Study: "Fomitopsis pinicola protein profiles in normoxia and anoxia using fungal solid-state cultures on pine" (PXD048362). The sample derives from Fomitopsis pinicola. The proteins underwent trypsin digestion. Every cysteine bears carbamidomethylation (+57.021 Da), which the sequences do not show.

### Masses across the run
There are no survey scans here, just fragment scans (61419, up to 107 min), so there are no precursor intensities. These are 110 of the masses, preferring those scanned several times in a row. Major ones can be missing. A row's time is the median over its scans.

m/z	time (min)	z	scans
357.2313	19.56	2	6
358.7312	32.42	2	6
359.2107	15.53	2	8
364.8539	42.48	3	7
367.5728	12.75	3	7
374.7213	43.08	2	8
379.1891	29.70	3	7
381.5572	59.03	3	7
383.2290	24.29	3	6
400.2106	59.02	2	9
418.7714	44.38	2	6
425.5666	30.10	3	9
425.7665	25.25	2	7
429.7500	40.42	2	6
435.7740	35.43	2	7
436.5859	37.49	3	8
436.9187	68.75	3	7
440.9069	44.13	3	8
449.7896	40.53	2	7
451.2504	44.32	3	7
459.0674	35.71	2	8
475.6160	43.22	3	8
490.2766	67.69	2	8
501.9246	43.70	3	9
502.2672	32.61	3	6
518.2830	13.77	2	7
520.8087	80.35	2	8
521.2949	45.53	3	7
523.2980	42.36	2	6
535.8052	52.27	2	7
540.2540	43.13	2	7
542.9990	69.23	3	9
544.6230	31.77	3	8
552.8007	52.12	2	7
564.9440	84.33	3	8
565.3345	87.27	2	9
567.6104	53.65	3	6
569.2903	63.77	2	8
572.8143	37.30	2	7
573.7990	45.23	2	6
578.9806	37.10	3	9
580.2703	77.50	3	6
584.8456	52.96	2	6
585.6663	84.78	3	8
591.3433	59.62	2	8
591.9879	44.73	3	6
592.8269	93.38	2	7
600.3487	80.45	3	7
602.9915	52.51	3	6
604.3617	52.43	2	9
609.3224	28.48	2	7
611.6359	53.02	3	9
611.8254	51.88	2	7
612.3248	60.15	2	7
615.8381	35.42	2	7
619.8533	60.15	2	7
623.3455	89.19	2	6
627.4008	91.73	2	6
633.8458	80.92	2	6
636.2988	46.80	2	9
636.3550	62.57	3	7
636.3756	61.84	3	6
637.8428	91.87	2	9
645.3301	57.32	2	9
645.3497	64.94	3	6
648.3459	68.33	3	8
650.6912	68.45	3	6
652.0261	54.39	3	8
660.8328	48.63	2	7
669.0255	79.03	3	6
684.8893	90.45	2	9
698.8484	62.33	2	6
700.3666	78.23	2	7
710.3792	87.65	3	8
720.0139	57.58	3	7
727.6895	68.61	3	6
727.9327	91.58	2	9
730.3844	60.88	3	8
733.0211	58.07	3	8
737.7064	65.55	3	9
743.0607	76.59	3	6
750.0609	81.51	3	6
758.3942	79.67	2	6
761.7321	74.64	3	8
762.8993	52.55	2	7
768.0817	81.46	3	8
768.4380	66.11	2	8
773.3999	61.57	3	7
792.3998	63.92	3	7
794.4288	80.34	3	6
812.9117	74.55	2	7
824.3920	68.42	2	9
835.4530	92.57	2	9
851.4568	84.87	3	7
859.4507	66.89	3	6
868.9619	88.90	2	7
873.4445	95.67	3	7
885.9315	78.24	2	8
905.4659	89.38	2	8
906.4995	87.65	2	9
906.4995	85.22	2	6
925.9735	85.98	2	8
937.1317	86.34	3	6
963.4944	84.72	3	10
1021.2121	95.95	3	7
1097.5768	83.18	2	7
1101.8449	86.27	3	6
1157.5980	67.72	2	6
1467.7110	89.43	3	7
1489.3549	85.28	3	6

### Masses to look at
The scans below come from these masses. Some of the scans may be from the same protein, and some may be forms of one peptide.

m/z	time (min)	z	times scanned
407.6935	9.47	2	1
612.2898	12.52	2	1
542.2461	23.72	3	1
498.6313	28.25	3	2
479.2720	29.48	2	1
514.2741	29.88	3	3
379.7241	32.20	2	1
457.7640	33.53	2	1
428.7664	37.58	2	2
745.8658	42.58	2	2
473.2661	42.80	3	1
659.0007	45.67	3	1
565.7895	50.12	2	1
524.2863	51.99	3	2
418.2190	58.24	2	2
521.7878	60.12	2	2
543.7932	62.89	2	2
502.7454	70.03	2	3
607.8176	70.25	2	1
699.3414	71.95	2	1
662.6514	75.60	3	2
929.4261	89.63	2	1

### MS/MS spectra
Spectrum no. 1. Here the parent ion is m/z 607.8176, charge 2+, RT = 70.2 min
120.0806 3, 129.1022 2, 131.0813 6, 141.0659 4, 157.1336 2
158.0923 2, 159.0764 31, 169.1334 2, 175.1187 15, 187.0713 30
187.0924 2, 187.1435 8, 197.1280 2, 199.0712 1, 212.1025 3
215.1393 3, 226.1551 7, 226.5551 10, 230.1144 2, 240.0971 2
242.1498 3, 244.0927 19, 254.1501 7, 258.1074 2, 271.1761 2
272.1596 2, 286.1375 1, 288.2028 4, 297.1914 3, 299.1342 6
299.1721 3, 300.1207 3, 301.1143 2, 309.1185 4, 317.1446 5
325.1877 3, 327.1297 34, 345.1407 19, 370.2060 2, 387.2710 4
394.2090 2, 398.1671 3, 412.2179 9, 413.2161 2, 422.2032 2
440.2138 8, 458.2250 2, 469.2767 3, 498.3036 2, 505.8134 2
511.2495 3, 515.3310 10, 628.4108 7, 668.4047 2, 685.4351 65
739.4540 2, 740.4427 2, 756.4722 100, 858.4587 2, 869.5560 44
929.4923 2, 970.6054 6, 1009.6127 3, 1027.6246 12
Assignments:
| m/z | ion |
|---|---|
| 175.1187 | y1 |
| 394.2090 | y6++ |
| 858.4587 | y7 |
| 929.4923 | y8 |
| 187.0713 | b2 |
| 286.1375 | b3 |
| 158.0923 | y1-NH3 |
| 159.0764 | a2 |
Suggested sequence: DAVAAALQNWR (0.35); alternatively KM[Oxidation]AYSTEVLR via the M+1 peak (0.10)
From: CoA-transferase family III (FOMPIDRAFT_1160610, S8EFU4, Fomitopsis schrenkii), if the peptide is right
Probably co-isolated: DAGTIAGLQVLR (2+, m/z 607.35): b3 244.0927, y2 288.2028, b4 345.1407, y3 387.2710, b5 458.2250, y4 515.3310, y5 628.4108, y6 685.4351, y7 756.4722, y8 869.5560, y9 970.6054, y10 1027.6246

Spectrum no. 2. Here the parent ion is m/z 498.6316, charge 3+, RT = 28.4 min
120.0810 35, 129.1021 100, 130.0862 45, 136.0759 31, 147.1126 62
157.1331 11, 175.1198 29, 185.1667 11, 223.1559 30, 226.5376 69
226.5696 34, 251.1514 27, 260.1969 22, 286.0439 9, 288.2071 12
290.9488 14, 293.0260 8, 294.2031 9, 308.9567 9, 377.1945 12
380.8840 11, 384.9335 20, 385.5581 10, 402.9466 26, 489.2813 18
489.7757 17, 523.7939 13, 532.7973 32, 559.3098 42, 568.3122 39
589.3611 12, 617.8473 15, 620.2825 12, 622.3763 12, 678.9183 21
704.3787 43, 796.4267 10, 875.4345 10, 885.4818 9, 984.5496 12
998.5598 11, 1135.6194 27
Assignments:
| m/z | ion |
|---|---|
| 147.1126 | y1 |
| 260.1969 | y2 |
| 622.3763 | y12++ |
| 678.9183 | y13++ |
| 251.1514 | b2 |
| 489.2813 | b9++ |
| 532.7973 | b10++ |
| 1135.6194 | b11 |
| 568.3122 | b11++ |
| 617.8473 | b12++ |
| 129.1021 | y1-H2O |
| 130.0862 | y1-NH3 |
| 523.7939 | b10-H2O++ |
| 559.3098 | b11-H2O++ |
| 223.1559 | a2 |
Suggested sequence: HLVIRGETASAVLK (0.99)
From: asparagine--tRNA ligase (FOMPIDRAFT_1022841, S8EBY0, Fomitopsis schrenkii)

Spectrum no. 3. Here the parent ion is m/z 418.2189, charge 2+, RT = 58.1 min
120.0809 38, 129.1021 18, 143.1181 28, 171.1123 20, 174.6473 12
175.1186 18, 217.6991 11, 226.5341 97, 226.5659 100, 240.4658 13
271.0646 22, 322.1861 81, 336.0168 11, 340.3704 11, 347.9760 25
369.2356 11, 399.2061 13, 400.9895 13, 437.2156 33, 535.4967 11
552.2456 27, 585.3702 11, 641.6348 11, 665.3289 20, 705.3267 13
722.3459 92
Assignments:
| m/z | ion |
|---|---|
| 175.1186 | y1 |
| 322.1861 | y2 |
| 437.2156 | y3 |
| 552.2456 | y4 |
| 665.3289 | y5 |
| 722.3459 | y6 |
| 171.1123 | b2 |
| 705.3267 | y6-NH3 |
| 143.1181 | a2 |
| 120.0809 | imm. F |
Suggested sequence: LGLDDFR (0.99)
From: non-specific serine/threonine protein kinase (FOMPIDRAFT_1142154, S8FRF6, Fomitopsis schrenkii)

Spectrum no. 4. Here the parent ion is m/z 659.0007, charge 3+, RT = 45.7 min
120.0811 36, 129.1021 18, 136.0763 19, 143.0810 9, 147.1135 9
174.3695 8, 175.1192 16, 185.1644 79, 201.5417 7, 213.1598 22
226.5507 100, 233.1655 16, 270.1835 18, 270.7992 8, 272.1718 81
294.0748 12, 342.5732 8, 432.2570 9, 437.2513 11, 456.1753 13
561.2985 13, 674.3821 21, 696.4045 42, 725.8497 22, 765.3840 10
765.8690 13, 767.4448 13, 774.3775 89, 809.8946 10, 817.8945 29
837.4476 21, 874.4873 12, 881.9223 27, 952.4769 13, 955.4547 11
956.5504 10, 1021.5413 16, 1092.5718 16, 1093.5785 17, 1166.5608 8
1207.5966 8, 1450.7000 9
Assignments:
| m/z | ion |
|---|---|
| 147.1135 | y1 |
| 874.4873 | y7 |
| 1021.5413 | y8 |
| 1092.5718 | y9 |
| 1207.5966 | y10 |
| 1450.7000 | y13 |
| 725.8497 | y13++ |
| 774.3775 | y14++ |
| 817.8945 | y15++ |
| 881.9223 | y17++ |
| 213.1598 | b2 |
| 270.1835 | b3 |
| 129.1021 | y1-H2O |
| 765.3840 | y14-H2O++ |
| 765.8690 | y14-NH3++ |
| 185.1644 | a2 |
| 456.1753 | internal PGGED |
| 120.0811 | imm. F |
| 1093.5785 | y9 iso1 |
Suggested sequence: VLGASPGGEDAFTNRLNEK (0.99)
From: asparagine--tRNA ligase (FOMPIDRAFT_1022841, S8EBY0, Fomitopsis schrenkii)

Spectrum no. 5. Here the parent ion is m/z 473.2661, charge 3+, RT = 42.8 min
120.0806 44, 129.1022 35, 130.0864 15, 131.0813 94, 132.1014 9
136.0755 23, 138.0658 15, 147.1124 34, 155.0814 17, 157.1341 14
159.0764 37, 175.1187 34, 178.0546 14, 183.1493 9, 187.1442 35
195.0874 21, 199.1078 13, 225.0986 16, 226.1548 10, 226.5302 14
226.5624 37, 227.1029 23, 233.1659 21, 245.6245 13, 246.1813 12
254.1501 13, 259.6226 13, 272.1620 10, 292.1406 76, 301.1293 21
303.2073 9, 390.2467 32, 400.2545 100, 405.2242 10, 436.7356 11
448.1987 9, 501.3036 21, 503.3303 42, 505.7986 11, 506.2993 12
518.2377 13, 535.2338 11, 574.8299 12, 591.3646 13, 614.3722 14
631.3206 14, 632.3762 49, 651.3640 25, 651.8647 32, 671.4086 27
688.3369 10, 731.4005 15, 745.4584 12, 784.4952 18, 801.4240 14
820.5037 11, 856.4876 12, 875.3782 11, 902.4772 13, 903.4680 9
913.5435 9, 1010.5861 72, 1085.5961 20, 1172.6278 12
Assignments: nothing assigned
Suggested sequence: unknown
Seems to contain ions of: LPGHPELGLTPGVK (3+, m/z 472.27): y1 147.1124, y2 246.1813, y4 400.2545, b4 405.2242, y5 501.3036, b6 631.3206, y7 671.4086, y8 784.4952, b8 801.4240, y10 1010.5861

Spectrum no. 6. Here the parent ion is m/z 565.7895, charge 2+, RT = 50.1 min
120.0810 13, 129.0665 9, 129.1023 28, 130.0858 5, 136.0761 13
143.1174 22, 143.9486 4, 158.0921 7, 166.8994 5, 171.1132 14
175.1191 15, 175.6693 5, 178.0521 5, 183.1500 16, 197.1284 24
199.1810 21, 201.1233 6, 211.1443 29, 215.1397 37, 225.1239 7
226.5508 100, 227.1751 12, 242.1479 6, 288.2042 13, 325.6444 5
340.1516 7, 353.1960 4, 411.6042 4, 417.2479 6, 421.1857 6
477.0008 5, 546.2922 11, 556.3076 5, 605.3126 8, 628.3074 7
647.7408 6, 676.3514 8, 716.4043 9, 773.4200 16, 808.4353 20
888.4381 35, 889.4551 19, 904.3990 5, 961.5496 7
Assignments:
| m/z | ion |
|---|---|
| 175.1191 | y1 |
| 288.2042 | y2 |
| 417.2479 | y3 |
| 546.2922 | y4 |
| 716.4043 | y6 |
| 773.4200 | y7 |
| 888.4381 | y8 |
| 158.0921 | y1-NH3 |
| 225.1239 | b2-H2O |
| 340.1516 | b3-H2O |
| 215.1397 | a2 |
Suggested sequence: EIDGGLEELR (0.99)
From: Probable electron transfer flavoprotein subunit beta (FOMPIDRAFT_161351, S8EAK0, Fomitopsis schrenkii)

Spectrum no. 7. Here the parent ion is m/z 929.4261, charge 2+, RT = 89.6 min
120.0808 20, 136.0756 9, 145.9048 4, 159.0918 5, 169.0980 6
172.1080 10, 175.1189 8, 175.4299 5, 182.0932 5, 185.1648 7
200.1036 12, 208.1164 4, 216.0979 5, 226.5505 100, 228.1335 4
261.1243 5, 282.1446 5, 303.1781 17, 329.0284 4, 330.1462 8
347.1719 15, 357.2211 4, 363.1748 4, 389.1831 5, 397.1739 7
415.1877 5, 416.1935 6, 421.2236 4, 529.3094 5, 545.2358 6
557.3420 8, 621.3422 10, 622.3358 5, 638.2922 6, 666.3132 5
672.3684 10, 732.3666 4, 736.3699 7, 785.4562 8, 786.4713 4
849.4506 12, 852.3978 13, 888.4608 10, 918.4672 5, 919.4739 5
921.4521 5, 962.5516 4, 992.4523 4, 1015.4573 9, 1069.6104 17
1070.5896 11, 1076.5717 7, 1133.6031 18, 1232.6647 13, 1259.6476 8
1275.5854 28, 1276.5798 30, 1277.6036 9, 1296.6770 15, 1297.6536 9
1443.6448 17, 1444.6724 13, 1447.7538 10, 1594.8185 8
Assignments:
| m/z | ion |
|---|---|
| 175.1189 | y1 |
| 303.1781 | y2 |
| 666.3132 | y5 |
| 852.3978 | y6 |
| 1015.4573 | y7 |
| 1275.5854 | y9 |
| 638.2922 | y9++ |
| 1443.6448 | y11 |
| 415.1877 | b4 |
| 282.1446 | b3-H2O |
| 397.1739 | b4-H2O |
| 120.0808 | imm. F |
| 136.0756 | imm. Y |
| 159.0918 | imm. W |
| 1276.5798 | y9 iso1 |
Suggested sequence: EGIDPAPYYWFTDQR (0.99)
From: asparagine--tRNA ligase (FOMPIDRAFT_1022841, S8EBY0, Fomitopsis schrenkii)
Probably co-isolated: QAFSQYGNILDSIVM[Oxidation]R (2+, m/z 929.46): b2 200.1036, b3 347.1719, y3 421.2236, y5 621.3422, y6 736.3699, y7 849.4506, y9 1076.5717, y10 1133.6031

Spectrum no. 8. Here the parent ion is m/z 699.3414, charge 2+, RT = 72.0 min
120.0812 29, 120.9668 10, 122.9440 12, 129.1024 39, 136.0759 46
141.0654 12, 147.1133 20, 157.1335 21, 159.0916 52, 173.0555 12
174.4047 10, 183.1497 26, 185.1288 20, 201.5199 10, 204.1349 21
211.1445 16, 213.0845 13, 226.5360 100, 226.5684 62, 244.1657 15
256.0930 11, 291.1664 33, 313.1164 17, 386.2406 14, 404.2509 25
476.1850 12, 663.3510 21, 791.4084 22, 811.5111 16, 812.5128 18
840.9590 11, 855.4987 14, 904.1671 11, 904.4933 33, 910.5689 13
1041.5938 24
Assignments:
| m/z | ion |
|---|---|
| 147.1133 | y1 |
| 204.1349 | y2 |
| 291.1664 | y3 |
| 404.2509 | y4 |
| 663.3510 | y6 |
| 791.4084 | y7 |
| 904.4933 | y8 |
| 173.0555 | b2 |
| 129.1024 | y1-H2O |
| 386.2406 | y4-H2O |
| 256.0930 | b3-H2O |
| 313.1164 | b4-H2O |
| 136.0759 | imm. Y |
Suggested sequence: DGTGYLQCVLSGK (0.99)
From: asparagine--tRNA ligase (FOMPIDRAFT_1022841, S8EBY0, Fomitopsis schrenkii)

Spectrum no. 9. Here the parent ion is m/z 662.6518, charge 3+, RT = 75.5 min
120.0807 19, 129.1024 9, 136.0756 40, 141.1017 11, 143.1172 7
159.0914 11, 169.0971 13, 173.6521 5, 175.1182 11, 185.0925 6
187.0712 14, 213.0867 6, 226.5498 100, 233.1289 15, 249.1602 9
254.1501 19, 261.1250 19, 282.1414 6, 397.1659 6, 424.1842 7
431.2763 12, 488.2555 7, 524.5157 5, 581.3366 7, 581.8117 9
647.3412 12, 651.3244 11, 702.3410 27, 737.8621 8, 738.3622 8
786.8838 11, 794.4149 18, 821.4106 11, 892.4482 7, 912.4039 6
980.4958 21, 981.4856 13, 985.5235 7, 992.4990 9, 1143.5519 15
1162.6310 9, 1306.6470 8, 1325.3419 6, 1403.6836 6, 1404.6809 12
Relative to scan 7, this peptide measures about 128.10 Da heavier. Shifted by that mass: scan 7's y2 to 431.2763 (y3 here), y5 to 794.4149 (y6 here), y6 to 980.4958 (y7 here), y7 to 1143.5519 (y8 here), y9 to 1403.6836 (y10 here).
Assignments:
| m/z | ion |
|---|---|
| 431.2763 | y3 |
| 647.3412 | y5 |
| 794.4149 | y6 |
| 980.4958 | y7 |
| 1143.5519 | y8 |
| 1306.6470 | y9 |
| 1403.6836 | y10 |
| 702.3410 | y10++ |
| 737.8621 | y11++ |
| 187.0712 | b2 |
| 129.1024 | y1-H2O |
| 282.1414 | b3-H2O |
| 397.1659 | b4-H2O |
| 424.1842 | internal PYY |
| 120.0807 | imm. F |
| 136.0756 | imm. Y |
| 159.0914 | imm. W |
| 738.3622 | y11++ iso1 |
Suggested sequence: EGIDPAPYYWFTDQRK (0.99)
From: asparagine--tRNA ligase (FOMPIDRAFT_1022841, S8EBY0, Fomitopsis schrenkii)

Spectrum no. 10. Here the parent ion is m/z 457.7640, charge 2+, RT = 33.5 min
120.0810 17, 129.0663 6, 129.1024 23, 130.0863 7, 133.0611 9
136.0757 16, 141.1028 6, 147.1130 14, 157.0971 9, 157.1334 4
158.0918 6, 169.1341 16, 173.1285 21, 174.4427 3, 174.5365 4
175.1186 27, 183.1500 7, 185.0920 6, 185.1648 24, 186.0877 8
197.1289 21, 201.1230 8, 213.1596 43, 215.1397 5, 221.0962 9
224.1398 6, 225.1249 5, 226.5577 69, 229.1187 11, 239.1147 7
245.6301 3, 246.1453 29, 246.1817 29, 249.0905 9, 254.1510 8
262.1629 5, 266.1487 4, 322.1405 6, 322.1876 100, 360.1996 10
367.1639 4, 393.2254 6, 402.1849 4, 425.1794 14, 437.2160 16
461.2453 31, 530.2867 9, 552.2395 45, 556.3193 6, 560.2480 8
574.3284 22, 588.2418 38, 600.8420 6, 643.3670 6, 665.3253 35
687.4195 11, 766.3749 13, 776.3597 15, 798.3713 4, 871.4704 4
Assignments:
| m/z | ion |
|---|---|
| 175.1186 | y1 |
| 322.1876 | y2 |
| 393.2254 | y3 |
| 530.2867 | y4 |
| 643.3670 | y5 |
| 158.0918 | y1-NH3 |
| 254.1510 | b3-H2O |
| 120.0810 | imm. F |
Suggested sequence: ASLLHAFR (0.80)
From: asparagine--tRNA ligase (FOMPIDRAFT_1022841, S8EBY0, Fomitopsis schrenkii), if the peptide is right
Probably co-isolated: HTADYPLLTGQR (3+, m/z 457.91): b2 239.1147, y3 360.1996, b4 425.1794, y4 461.2453, y5 574.3284, b5 588.2418, y6 687.4195

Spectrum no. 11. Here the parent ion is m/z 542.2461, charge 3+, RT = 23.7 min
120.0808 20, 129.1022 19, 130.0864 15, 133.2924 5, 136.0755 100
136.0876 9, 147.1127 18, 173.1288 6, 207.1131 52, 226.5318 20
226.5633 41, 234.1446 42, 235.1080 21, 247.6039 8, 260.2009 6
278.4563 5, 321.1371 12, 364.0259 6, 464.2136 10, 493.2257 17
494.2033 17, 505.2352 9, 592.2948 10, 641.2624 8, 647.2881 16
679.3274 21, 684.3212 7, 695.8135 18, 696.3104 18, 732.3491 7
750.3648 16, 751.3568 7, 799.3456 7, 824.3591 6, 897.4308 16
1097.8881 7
Assignments:
| m/z | ion |
|---|---|
| 147.1127 | y1 |
| 234.1446 | y2 |
| 493.2257 | y5 |
| 592.2948 | y6 |
| 679.3274 | y7 |
| 750.3648 | y8 |
| 897.4308 | y9 |
| 647.2881 | y13++ |
| 695.8135 | y14++ |
| 464.2136 | y14+++ |
| 235.1080 | b2 |
| 129.1022 | y1-H2O |
| 130.0864 | y1-NH3 |
| 732.3491 | y8-H2O |
| 207.1131 | a2 |
| 494.2033 | internal PSGDH |
| 120.0808 | imm. F |
| 136.0755 | imm. Y |
| 696.3104 | y14++ iso1 |
Suggested sequence: YAPSGDHFASVGSDSK (0.99)
From: WD40 repeat-like protein (DAEQUDRAFT_752634, A0A165M6N7, Daedalea quercina)

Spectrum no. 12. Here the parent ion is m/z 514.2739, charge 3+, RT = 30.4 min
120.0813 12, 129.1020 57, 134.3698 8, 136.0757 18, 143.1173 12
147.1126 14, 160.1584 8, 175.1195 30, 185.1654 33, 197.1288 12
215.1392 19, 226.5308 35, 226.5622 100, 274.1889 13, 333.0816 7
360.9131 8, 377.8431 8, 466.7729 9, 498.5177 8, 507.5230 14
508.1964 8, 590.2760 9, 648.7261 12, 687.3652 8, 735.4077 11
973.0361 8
Assignments: nothing assigned
Suggested sequence: none found

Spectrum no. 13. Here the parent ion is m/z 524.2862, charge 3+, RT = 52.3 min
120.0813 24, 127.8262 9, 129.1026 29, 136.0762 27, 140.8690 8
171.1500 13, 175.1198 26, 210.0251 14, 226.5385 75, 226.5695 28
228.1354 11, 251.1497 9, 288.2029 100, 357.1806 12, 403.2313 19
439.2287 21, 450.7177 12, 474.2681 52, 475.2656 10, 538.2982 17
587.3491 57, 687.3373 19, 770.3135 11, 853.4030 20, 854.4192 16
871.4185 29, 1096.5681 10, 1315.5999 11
Assignments:
| m/z | ion |
|---|---|
| 175.1198 | y1 |
| 288.2029 | y2 |
| 403.2313 | y3 |
| 474.2681 | y4 |
| 587.3491 | y5 |
| 228.1354 | b2 |
| 357.1806 | b3 |
| 687.3373 | b6 |
| 871.4185 | b8 |
| 853.4030 | b8-H2O |
Suggested sequence: LNEKSDPSILADLR (0.99)
From: asparagine--tRNA ligase (FOMPIDRAFT_1022841, S8EBY0, Fomitopsis schrenkii)

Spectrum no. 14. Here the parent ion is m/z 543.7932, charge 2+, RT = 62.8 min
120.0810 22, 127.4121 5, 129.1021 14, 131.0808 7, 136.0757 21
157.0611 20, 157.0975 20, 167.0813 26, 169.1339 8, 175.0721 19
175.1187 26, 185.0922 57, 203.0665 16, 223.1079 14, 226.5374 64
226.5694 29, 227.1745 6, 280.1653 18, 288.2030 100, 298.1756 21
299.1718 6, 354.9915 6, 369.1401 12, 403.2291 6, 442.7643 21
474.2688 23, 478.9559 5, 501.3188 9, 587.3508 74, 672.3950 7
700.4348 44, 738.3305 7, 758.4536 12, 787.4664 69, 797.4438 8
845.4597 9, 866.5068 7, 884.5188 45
Against scan 13, the neutral mass is about 484.26 Da lighter. Shared peaks include that scan's y1, y2, y3, y4 and y5. Moved by the same mass: that scan's b6 to 203.0665 (b2 here).
Assignments:
| m/z | ion |
|---|---|
| 175.1187 | y1 |
| 288.2030 | y2 |
| 403.2291 | y3 |
| 474.2688 | y4 |
| 587.3508 | y5 |
| 700.4348 | y6 |
| 787.4664 | y7 |
| 884.5188 | y8 |
| 442.7643 | y8++ |
| 203.0665 | b2 |
| 866.5068 | y8-H2O |
| 369.1401 | b4-H2O |
| 175.0721 | a2 |
| 157.0975 | internal PS-CO |
| 167.0813 | internal PS-H2O |
| 185.0922 | internal PS |
| 227.1745 | internal IL |
| 280.1653 | internal PSI-H2O |
| 298.1756 | internal PSI |
Suggested sequence: SDPSILADLR (0.99)
From: asparagine--tRNA ligase (FOMPIDRAFT_1022841, S8EBY0, Fomitopsis schrenkii)

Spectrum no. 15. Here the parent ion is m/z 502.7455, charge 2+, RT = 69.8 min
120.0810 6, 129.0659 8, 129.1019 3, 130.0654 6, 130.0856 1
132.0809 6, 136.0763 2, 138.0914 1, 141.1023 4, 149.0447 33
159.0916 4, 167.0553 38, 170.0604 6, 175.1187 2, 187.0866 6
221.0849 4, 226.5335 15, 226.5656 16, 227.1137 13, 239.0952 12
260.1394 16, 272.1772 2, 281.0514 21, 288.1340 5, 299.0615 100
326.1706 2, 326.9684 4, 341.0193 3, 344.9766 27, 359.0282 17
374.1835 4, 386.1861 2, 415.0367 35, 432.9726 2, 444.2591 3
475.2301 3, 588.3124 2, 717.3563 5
Assignments:
| m/z | ion |
|---|---|
| 227.1137 | y2 |
| 374.1835 | y3 |
| 475.2301 | y4 |
| 588.3124 | y5 |
| 717.3563 | y6 |
| 288.1340 | b2 |
| 260.1394 | a2 |
| 120.0810 | imm. F |
| 159.0916 | imm. W |
Suggested sequence: TWEITFHA (0.85)
From: WD40 repeat-like protein (DAEQUDRAFT_752634, A0A165M6N7, Daedalea quercina)

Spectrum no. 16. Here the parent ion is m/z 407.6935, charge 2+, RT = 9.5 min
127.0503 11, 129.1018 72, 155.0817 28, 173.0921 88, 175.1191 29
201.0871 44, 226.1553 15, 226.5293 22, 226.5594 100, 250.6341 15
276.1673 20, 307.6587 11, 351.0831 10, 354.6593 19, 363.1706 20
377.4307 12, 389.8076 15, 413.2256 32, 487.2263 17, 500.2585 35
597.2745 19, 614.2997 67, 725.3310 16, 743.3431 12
Assignments:
| m/z | ion |
|---|---|
| 175.1191 | y1 |
| 276.1673 | y2 |
| 413.2256 | y3 |
| 500.2585 | y4 |
| 250.6341 | y4++ |
| 614.2997 | y5 |
| 743.3431 | y6 |
| 201.0871 | b2 |
| 597.2745 | y5-NH3 |
| 725.3310 | y6-H2O |
| 363.1706 | y6-H2O++ |
| 173.0921 | a2 |
Suggested sequence: AENSHTR (0.99)
From: asparagine--tRNA ligase (FOMPIDRAFT_1022841, S8EBY0, Fomitopsis schrenkii)

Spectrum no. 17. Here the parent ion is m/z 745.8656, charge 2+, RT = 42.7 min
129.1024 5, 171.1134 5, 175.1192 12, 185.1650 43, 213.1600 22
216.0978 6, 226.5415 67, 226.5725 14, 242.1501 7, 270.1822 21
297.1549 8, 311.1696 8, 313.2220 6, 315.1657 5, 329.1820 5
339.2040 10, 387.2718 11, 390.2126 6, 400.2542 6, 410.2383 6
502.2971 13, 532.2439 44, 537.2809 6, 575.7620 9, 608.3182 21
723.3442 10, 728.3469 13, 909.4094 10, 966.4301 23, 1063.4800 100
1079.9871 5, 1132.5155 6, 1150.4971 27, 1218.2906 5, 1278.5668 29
Compared with scan 4, this peptide measures about 484.26 Da lighter. The peaks in common include scan 4's b2 and b3. Shifted by that mass, divided by the ion's charge: scan 4's y8 to 537.2809 (y4 here), y9 to 608.3182 (y5 here), y10 to 723.3442 (y6 here), y13 to 966.4301 (y9 here), y14++ to 532.2439 (y10++ here).
Assignments:
| m/z | ion |
|---|---|
| 175.1192 | y1 |
| 390.2126 | y3 |
| 537.2809 | y4 |
| 608.3182 | y5 |
| 723.3442 | y6 |
| 909.4094 | y8 |
| 966.4301 | y9 |
| 1063.4800 | y10 |
| 532.2439 | y10++ |
| 575.7620 | y11++ |
| 1278.5668 | y13 |
| 213.1600 | b2 |
| 270.1822 | b3 |
| 1132.5155 | y11-H2O |
| 410.2383 | b5-H2O |
| 185.1650 | a2 |
| 171.1134 | internal LG |
| 216.0978 | internal TN |
| 242.1501 | internal LGA |
| 329.1820 | internal LGAS |
Suggested sequence: VLGASPGGEDAFTNR (0.99)
From: asparagine--tRNA ligase (FOMPIDRAFT_1022841, S8EBY0, Fomitopsis schrenkii)

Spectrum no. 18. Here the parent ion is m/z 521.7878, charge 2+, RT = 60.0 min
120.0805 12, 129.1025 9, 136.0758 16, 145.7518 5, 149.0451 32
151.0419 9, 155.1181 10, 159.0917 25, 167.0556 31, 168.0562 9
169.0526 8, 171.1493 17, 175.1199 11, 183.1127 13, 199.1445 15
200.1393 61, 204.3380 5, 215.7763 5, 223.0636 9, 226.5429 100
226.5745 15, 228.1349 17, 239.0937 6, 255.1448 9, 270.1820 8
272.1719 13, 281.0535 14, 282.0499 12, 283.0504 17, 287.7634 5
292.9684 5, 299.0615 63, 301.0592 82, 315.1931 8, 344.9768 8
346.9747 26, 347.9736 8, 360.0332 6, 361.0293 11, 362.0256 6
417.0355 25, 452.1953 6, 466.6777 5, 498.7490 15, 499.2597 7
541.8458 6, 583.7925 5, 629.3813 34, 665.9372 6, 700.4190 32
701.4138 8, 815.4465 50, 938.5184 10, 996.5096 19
Assignments:
| m/z | ion |
|---|---|
| 175.1199 | y1 |
| 272.1719 | y2 |
| 629.3813 | y5 |
| 315.1931 | y5++ |
| 700.4190 | y6 |
| 815.4465 | y7 |
| 228.1349 | b2 |
| 255.1448 | y2-NH3 |
| 200.1393 | a2 |
| 120.0805 | imm. F |
Suggested sequence: NIDAPFIPR (0.99)
From: non-specific serine/threonine protein kinase (FOMPIDRAFT_1142154, S8FRF6, Fomitopsis schrenkii)

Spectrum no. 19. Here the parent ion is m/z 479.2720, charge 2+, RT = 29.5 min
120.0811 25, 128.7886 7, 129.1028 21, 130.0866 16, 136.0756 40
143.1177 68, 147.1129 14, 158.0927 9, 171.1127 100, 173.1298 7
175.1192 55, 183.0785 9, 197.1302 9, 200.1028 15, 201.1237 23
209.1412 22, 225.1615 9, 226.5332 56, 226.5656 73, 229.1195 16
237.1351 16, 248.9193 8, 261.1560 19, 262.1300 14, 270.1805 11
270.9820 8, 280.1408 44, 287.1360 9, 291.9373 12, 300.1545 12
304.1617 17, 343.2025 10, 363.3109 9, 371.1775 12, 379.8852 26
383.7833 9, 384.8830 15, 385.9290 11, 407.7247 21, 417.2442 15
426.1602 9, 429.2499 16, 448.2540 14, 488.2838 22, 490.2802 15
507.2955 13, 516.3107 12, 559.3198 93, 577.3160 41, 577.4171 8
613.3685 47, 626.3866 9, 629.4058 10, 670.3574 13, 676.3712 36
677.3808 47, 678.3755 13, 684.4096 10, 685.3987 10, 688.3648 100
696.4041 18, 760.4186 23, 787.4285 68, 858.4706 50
Assignments:
| m/z | ion |
|---|---|
| 175.1192 | y1 |
| 304.1617 | y2 |
| 417.2442 | y3 |
| 488.2838 | y4 |
| 559.3198 | y5 |
| 688.3648 | y6 |
| 787.4285 | y7 |
| 858.4706 | y8 |
| 171.1127 | b2 |
| 270.1805 | b3 |
| 158.0927 | y1-NH3 |
| 287.1360 | y2-NH3 |
| 670.3574 | y6-H2O |
| 143.1177 | a2 |
| 300.1545 | internal AVE |
Suggested sequence: VAVEAAIER (0.99)
From: non-specific serine/threonine protein kinase (FOMPIDRAFT_1142154, S8FRF6, Fomitopsis schrenkii)

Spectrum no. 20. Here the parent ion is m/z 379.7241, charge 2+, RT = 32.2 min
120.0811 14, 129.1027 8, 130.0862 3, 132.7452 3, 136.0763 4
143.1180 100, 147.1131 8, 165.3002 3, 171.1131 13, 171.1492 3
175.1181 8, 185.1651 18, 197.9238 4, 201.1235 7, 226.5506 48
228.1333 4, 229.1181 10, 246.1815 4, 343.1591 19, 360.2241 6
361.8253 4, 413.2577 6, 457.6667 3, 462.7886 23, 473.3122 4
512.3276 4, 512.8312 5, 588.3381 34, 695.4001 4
Assignments:
| m/z | ion |
|---|---|
| 147.1131 | y1 |
| 246.1815 | y2 |
| 360.2241 | y3 |
| 473.3122 | y4 |
| 588.3381 | y5 |
| 171.1131 | b2 |
| 129.1027 | y1-H2O |
| 130.0862 | y1-NH3 |
| 143.1180 | a2 |
| 201.1235 | internal ID-CO |
| 228.1333 | internal LN |
| 229.1181 | internal ID |
| 343.1591 | internal DLN |
Suggested sequence: GIDLNVK (0.99)
From: Probable electron transfer flavoprotein subunit beta (FOMPIDRAFT_161351, S8EAK0, Fomitopsis schrenkii)

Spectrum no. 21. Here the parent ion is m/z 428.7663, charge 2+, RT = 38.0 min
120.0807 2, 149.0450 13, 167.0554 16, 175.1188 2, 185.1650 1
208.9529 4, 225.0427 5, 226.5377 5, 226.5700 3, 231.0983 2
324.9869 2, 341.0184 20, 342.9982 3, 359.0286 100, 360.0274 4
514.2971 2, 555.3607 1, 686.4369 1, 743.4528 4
Assignments:
| m/z | ion |
|---|---|
| 175.1188 | y1 |
| 743.4528 | y7 |
Suggested sequence: IGSLTPLR (0.90)
From: asparagine--tRNA ligase (FOMPIDRAFT_1022841, S8EBY0, Fomitopsis schrenkii)

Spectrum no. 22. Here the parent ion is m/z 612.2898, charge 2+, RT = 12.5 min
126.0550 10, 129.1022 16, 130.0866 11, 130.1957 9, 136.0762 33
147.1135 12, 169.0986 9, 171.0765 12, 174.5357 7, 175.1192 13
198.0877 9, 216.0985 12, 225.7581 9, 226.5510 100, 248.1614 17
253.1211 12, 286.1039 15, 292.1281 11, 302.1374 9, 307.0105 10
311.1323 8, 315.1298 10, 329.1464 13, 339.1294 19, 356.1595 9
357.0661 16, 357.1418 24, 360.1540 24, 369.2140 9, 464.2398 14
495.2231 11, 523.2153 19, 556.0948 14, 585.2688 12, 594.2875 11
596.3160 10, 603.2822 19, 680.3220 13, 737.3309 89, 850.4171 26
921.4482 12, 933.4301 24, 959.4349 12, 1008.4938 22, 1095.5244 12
Assignments:
| m/z | ion |
|---|---|
| 147.1135 | y1 |
| 248.1614 | y2 |
| 464.2398 | y4 |
| 680.3220 | y6 |
| 737.3309 | y7 |
| 850.4171 | y8 |
| 921.4482 | y9 |
| 1008.4938 | y10 |
| 1095.5244 | y11 |
| 216.0985 | b2 |
| 129.1022 | y1-H2O |
| 130.0866 | y1-NH3 |
| 198.0877 | b2-H2O |
| 286.1039 | b3-NH3 |
| 356.1595 | b4-H2O |
| 357.1418 | b4-NH3 |
| 603.2822 | precursor-H2O++ |
Suggested sequence: QSSALGSESETK (0.99)
From: Short-chain dehydrogenase (FOMPIDRAFT_57813, S8F3L7, Fomitopsis schrenkii)

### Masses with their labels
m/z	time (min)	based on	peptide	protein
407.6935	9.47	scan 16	AENSHTR	asparagine--tRNA ligase (S8EBY0)
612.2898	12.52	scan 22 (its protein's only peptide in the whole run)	QSSALGSESETK	Short-chain dehydrogenase (S8F3L7) (rests on one peptide)
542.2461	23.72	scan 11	YAPSGDHFASVGSDSK	WD40 repeat-like protein (A0A165M6N7)
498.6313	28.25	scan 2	HLVIRGETASAVLK	asparagine--tRNA ligase (S8EBY0)
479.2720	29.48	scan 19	VAVEAAIER	non-specific serine/threonine protein kinase (S8FRF6)
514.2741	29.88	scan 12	not assigned	-
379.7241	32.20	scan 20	GIDLNVK	Probable electron transfer flavoprotein subunit beta (S8EAK0)
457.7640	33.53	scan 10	ASLLHAFR (uncertain)	asparagine--tRNA ligase (S8EBY0), if the peptide is right
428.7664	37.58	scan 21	IGSLTPLR	asparagine--tRNA ligase (S8EBY0)
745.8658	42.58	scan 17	VLGASPGGEDAFTNR	asparagine--tRNA ligase (S8EBY0)
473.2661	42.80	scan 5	not assigned	-
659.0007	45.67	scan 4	VLGASPGGEDAFTNRLNEK	asparagine--tRNA ligase (S8EBY0)
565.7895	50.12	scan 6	EIDGGLEELR	Probable electron transfer flavoprotein subunit beta (S8EAK0)
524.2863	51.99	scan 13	LNEKSDPSILADLR	asparagine--tRNA ligase (S8EBY0)
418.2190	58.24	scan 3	LGLDDFR	non-specific serine/threonine protein kinase (S8FRF6)
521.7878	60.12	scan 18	NIDAPFIPR	non-specific serine/threonine protein kinase (S8FRF6)
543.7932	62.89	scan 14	SDPSILADLR	asparagine--tRNA ligase (S8EBY0)
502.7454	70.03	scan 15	TWEITFHA	WD40 repeat-like protein (A0A165M6N7)
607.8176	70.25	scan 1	DAVAAALQNWR (only a guess)	CoA-transferase family III (S8EFU4), if the peptide is right
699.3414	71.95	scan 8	DGTGYLQCVLSGK	asparagine--tRNA ligase (S8EBY0)
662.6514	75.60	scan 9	EGIDPAPYYWFTDQRK	asparagine--tRNA ligase (S8EBY0)
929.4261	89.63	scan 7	EGIDPAPYYWFTDQR	asparagine--tRNA ligase (S8EBY0)

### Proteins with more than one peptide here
- Scans 2, 4, 7, 8, 9, 13, 14, 16, 17 and 21: 10 peptides of asparagine--tRNA ligase (FOMPIDRAFT_1022841, S8EBY0, Fomitopsis schrenkii). These scans cover residues 119-126, 152-164, 208-250, 326-332 and 517-532 of its 573 residues. Scan 10 may belong here too.
- Scans 3, 18 and 19: 3 peptides of non-specific serine/threonine protein kinase (FOMPIDRAFT_1142154, S8FRF6, Fomitopsis schrenkii). These scans cover residues 56-64, 108-114 and 427-435 of its 486 residues.
- Scans 6 and 20: 2 peptides of Probable electron transfer flavoprotein subunit beta (FOMPIDRAFT_161351, S8EAK0, Fomitopsis schrenkii). These scans cover residues 33-39 and 174-183 of its 268 residues.
- Scans 11 and 15: 2 peptides of WD40 repeat-like protein (DAEQUDRAFT_752634, A0A165M6N7, Daedalea quercina). These scans cover residues 195-210 and 589-596 of its 596 residues.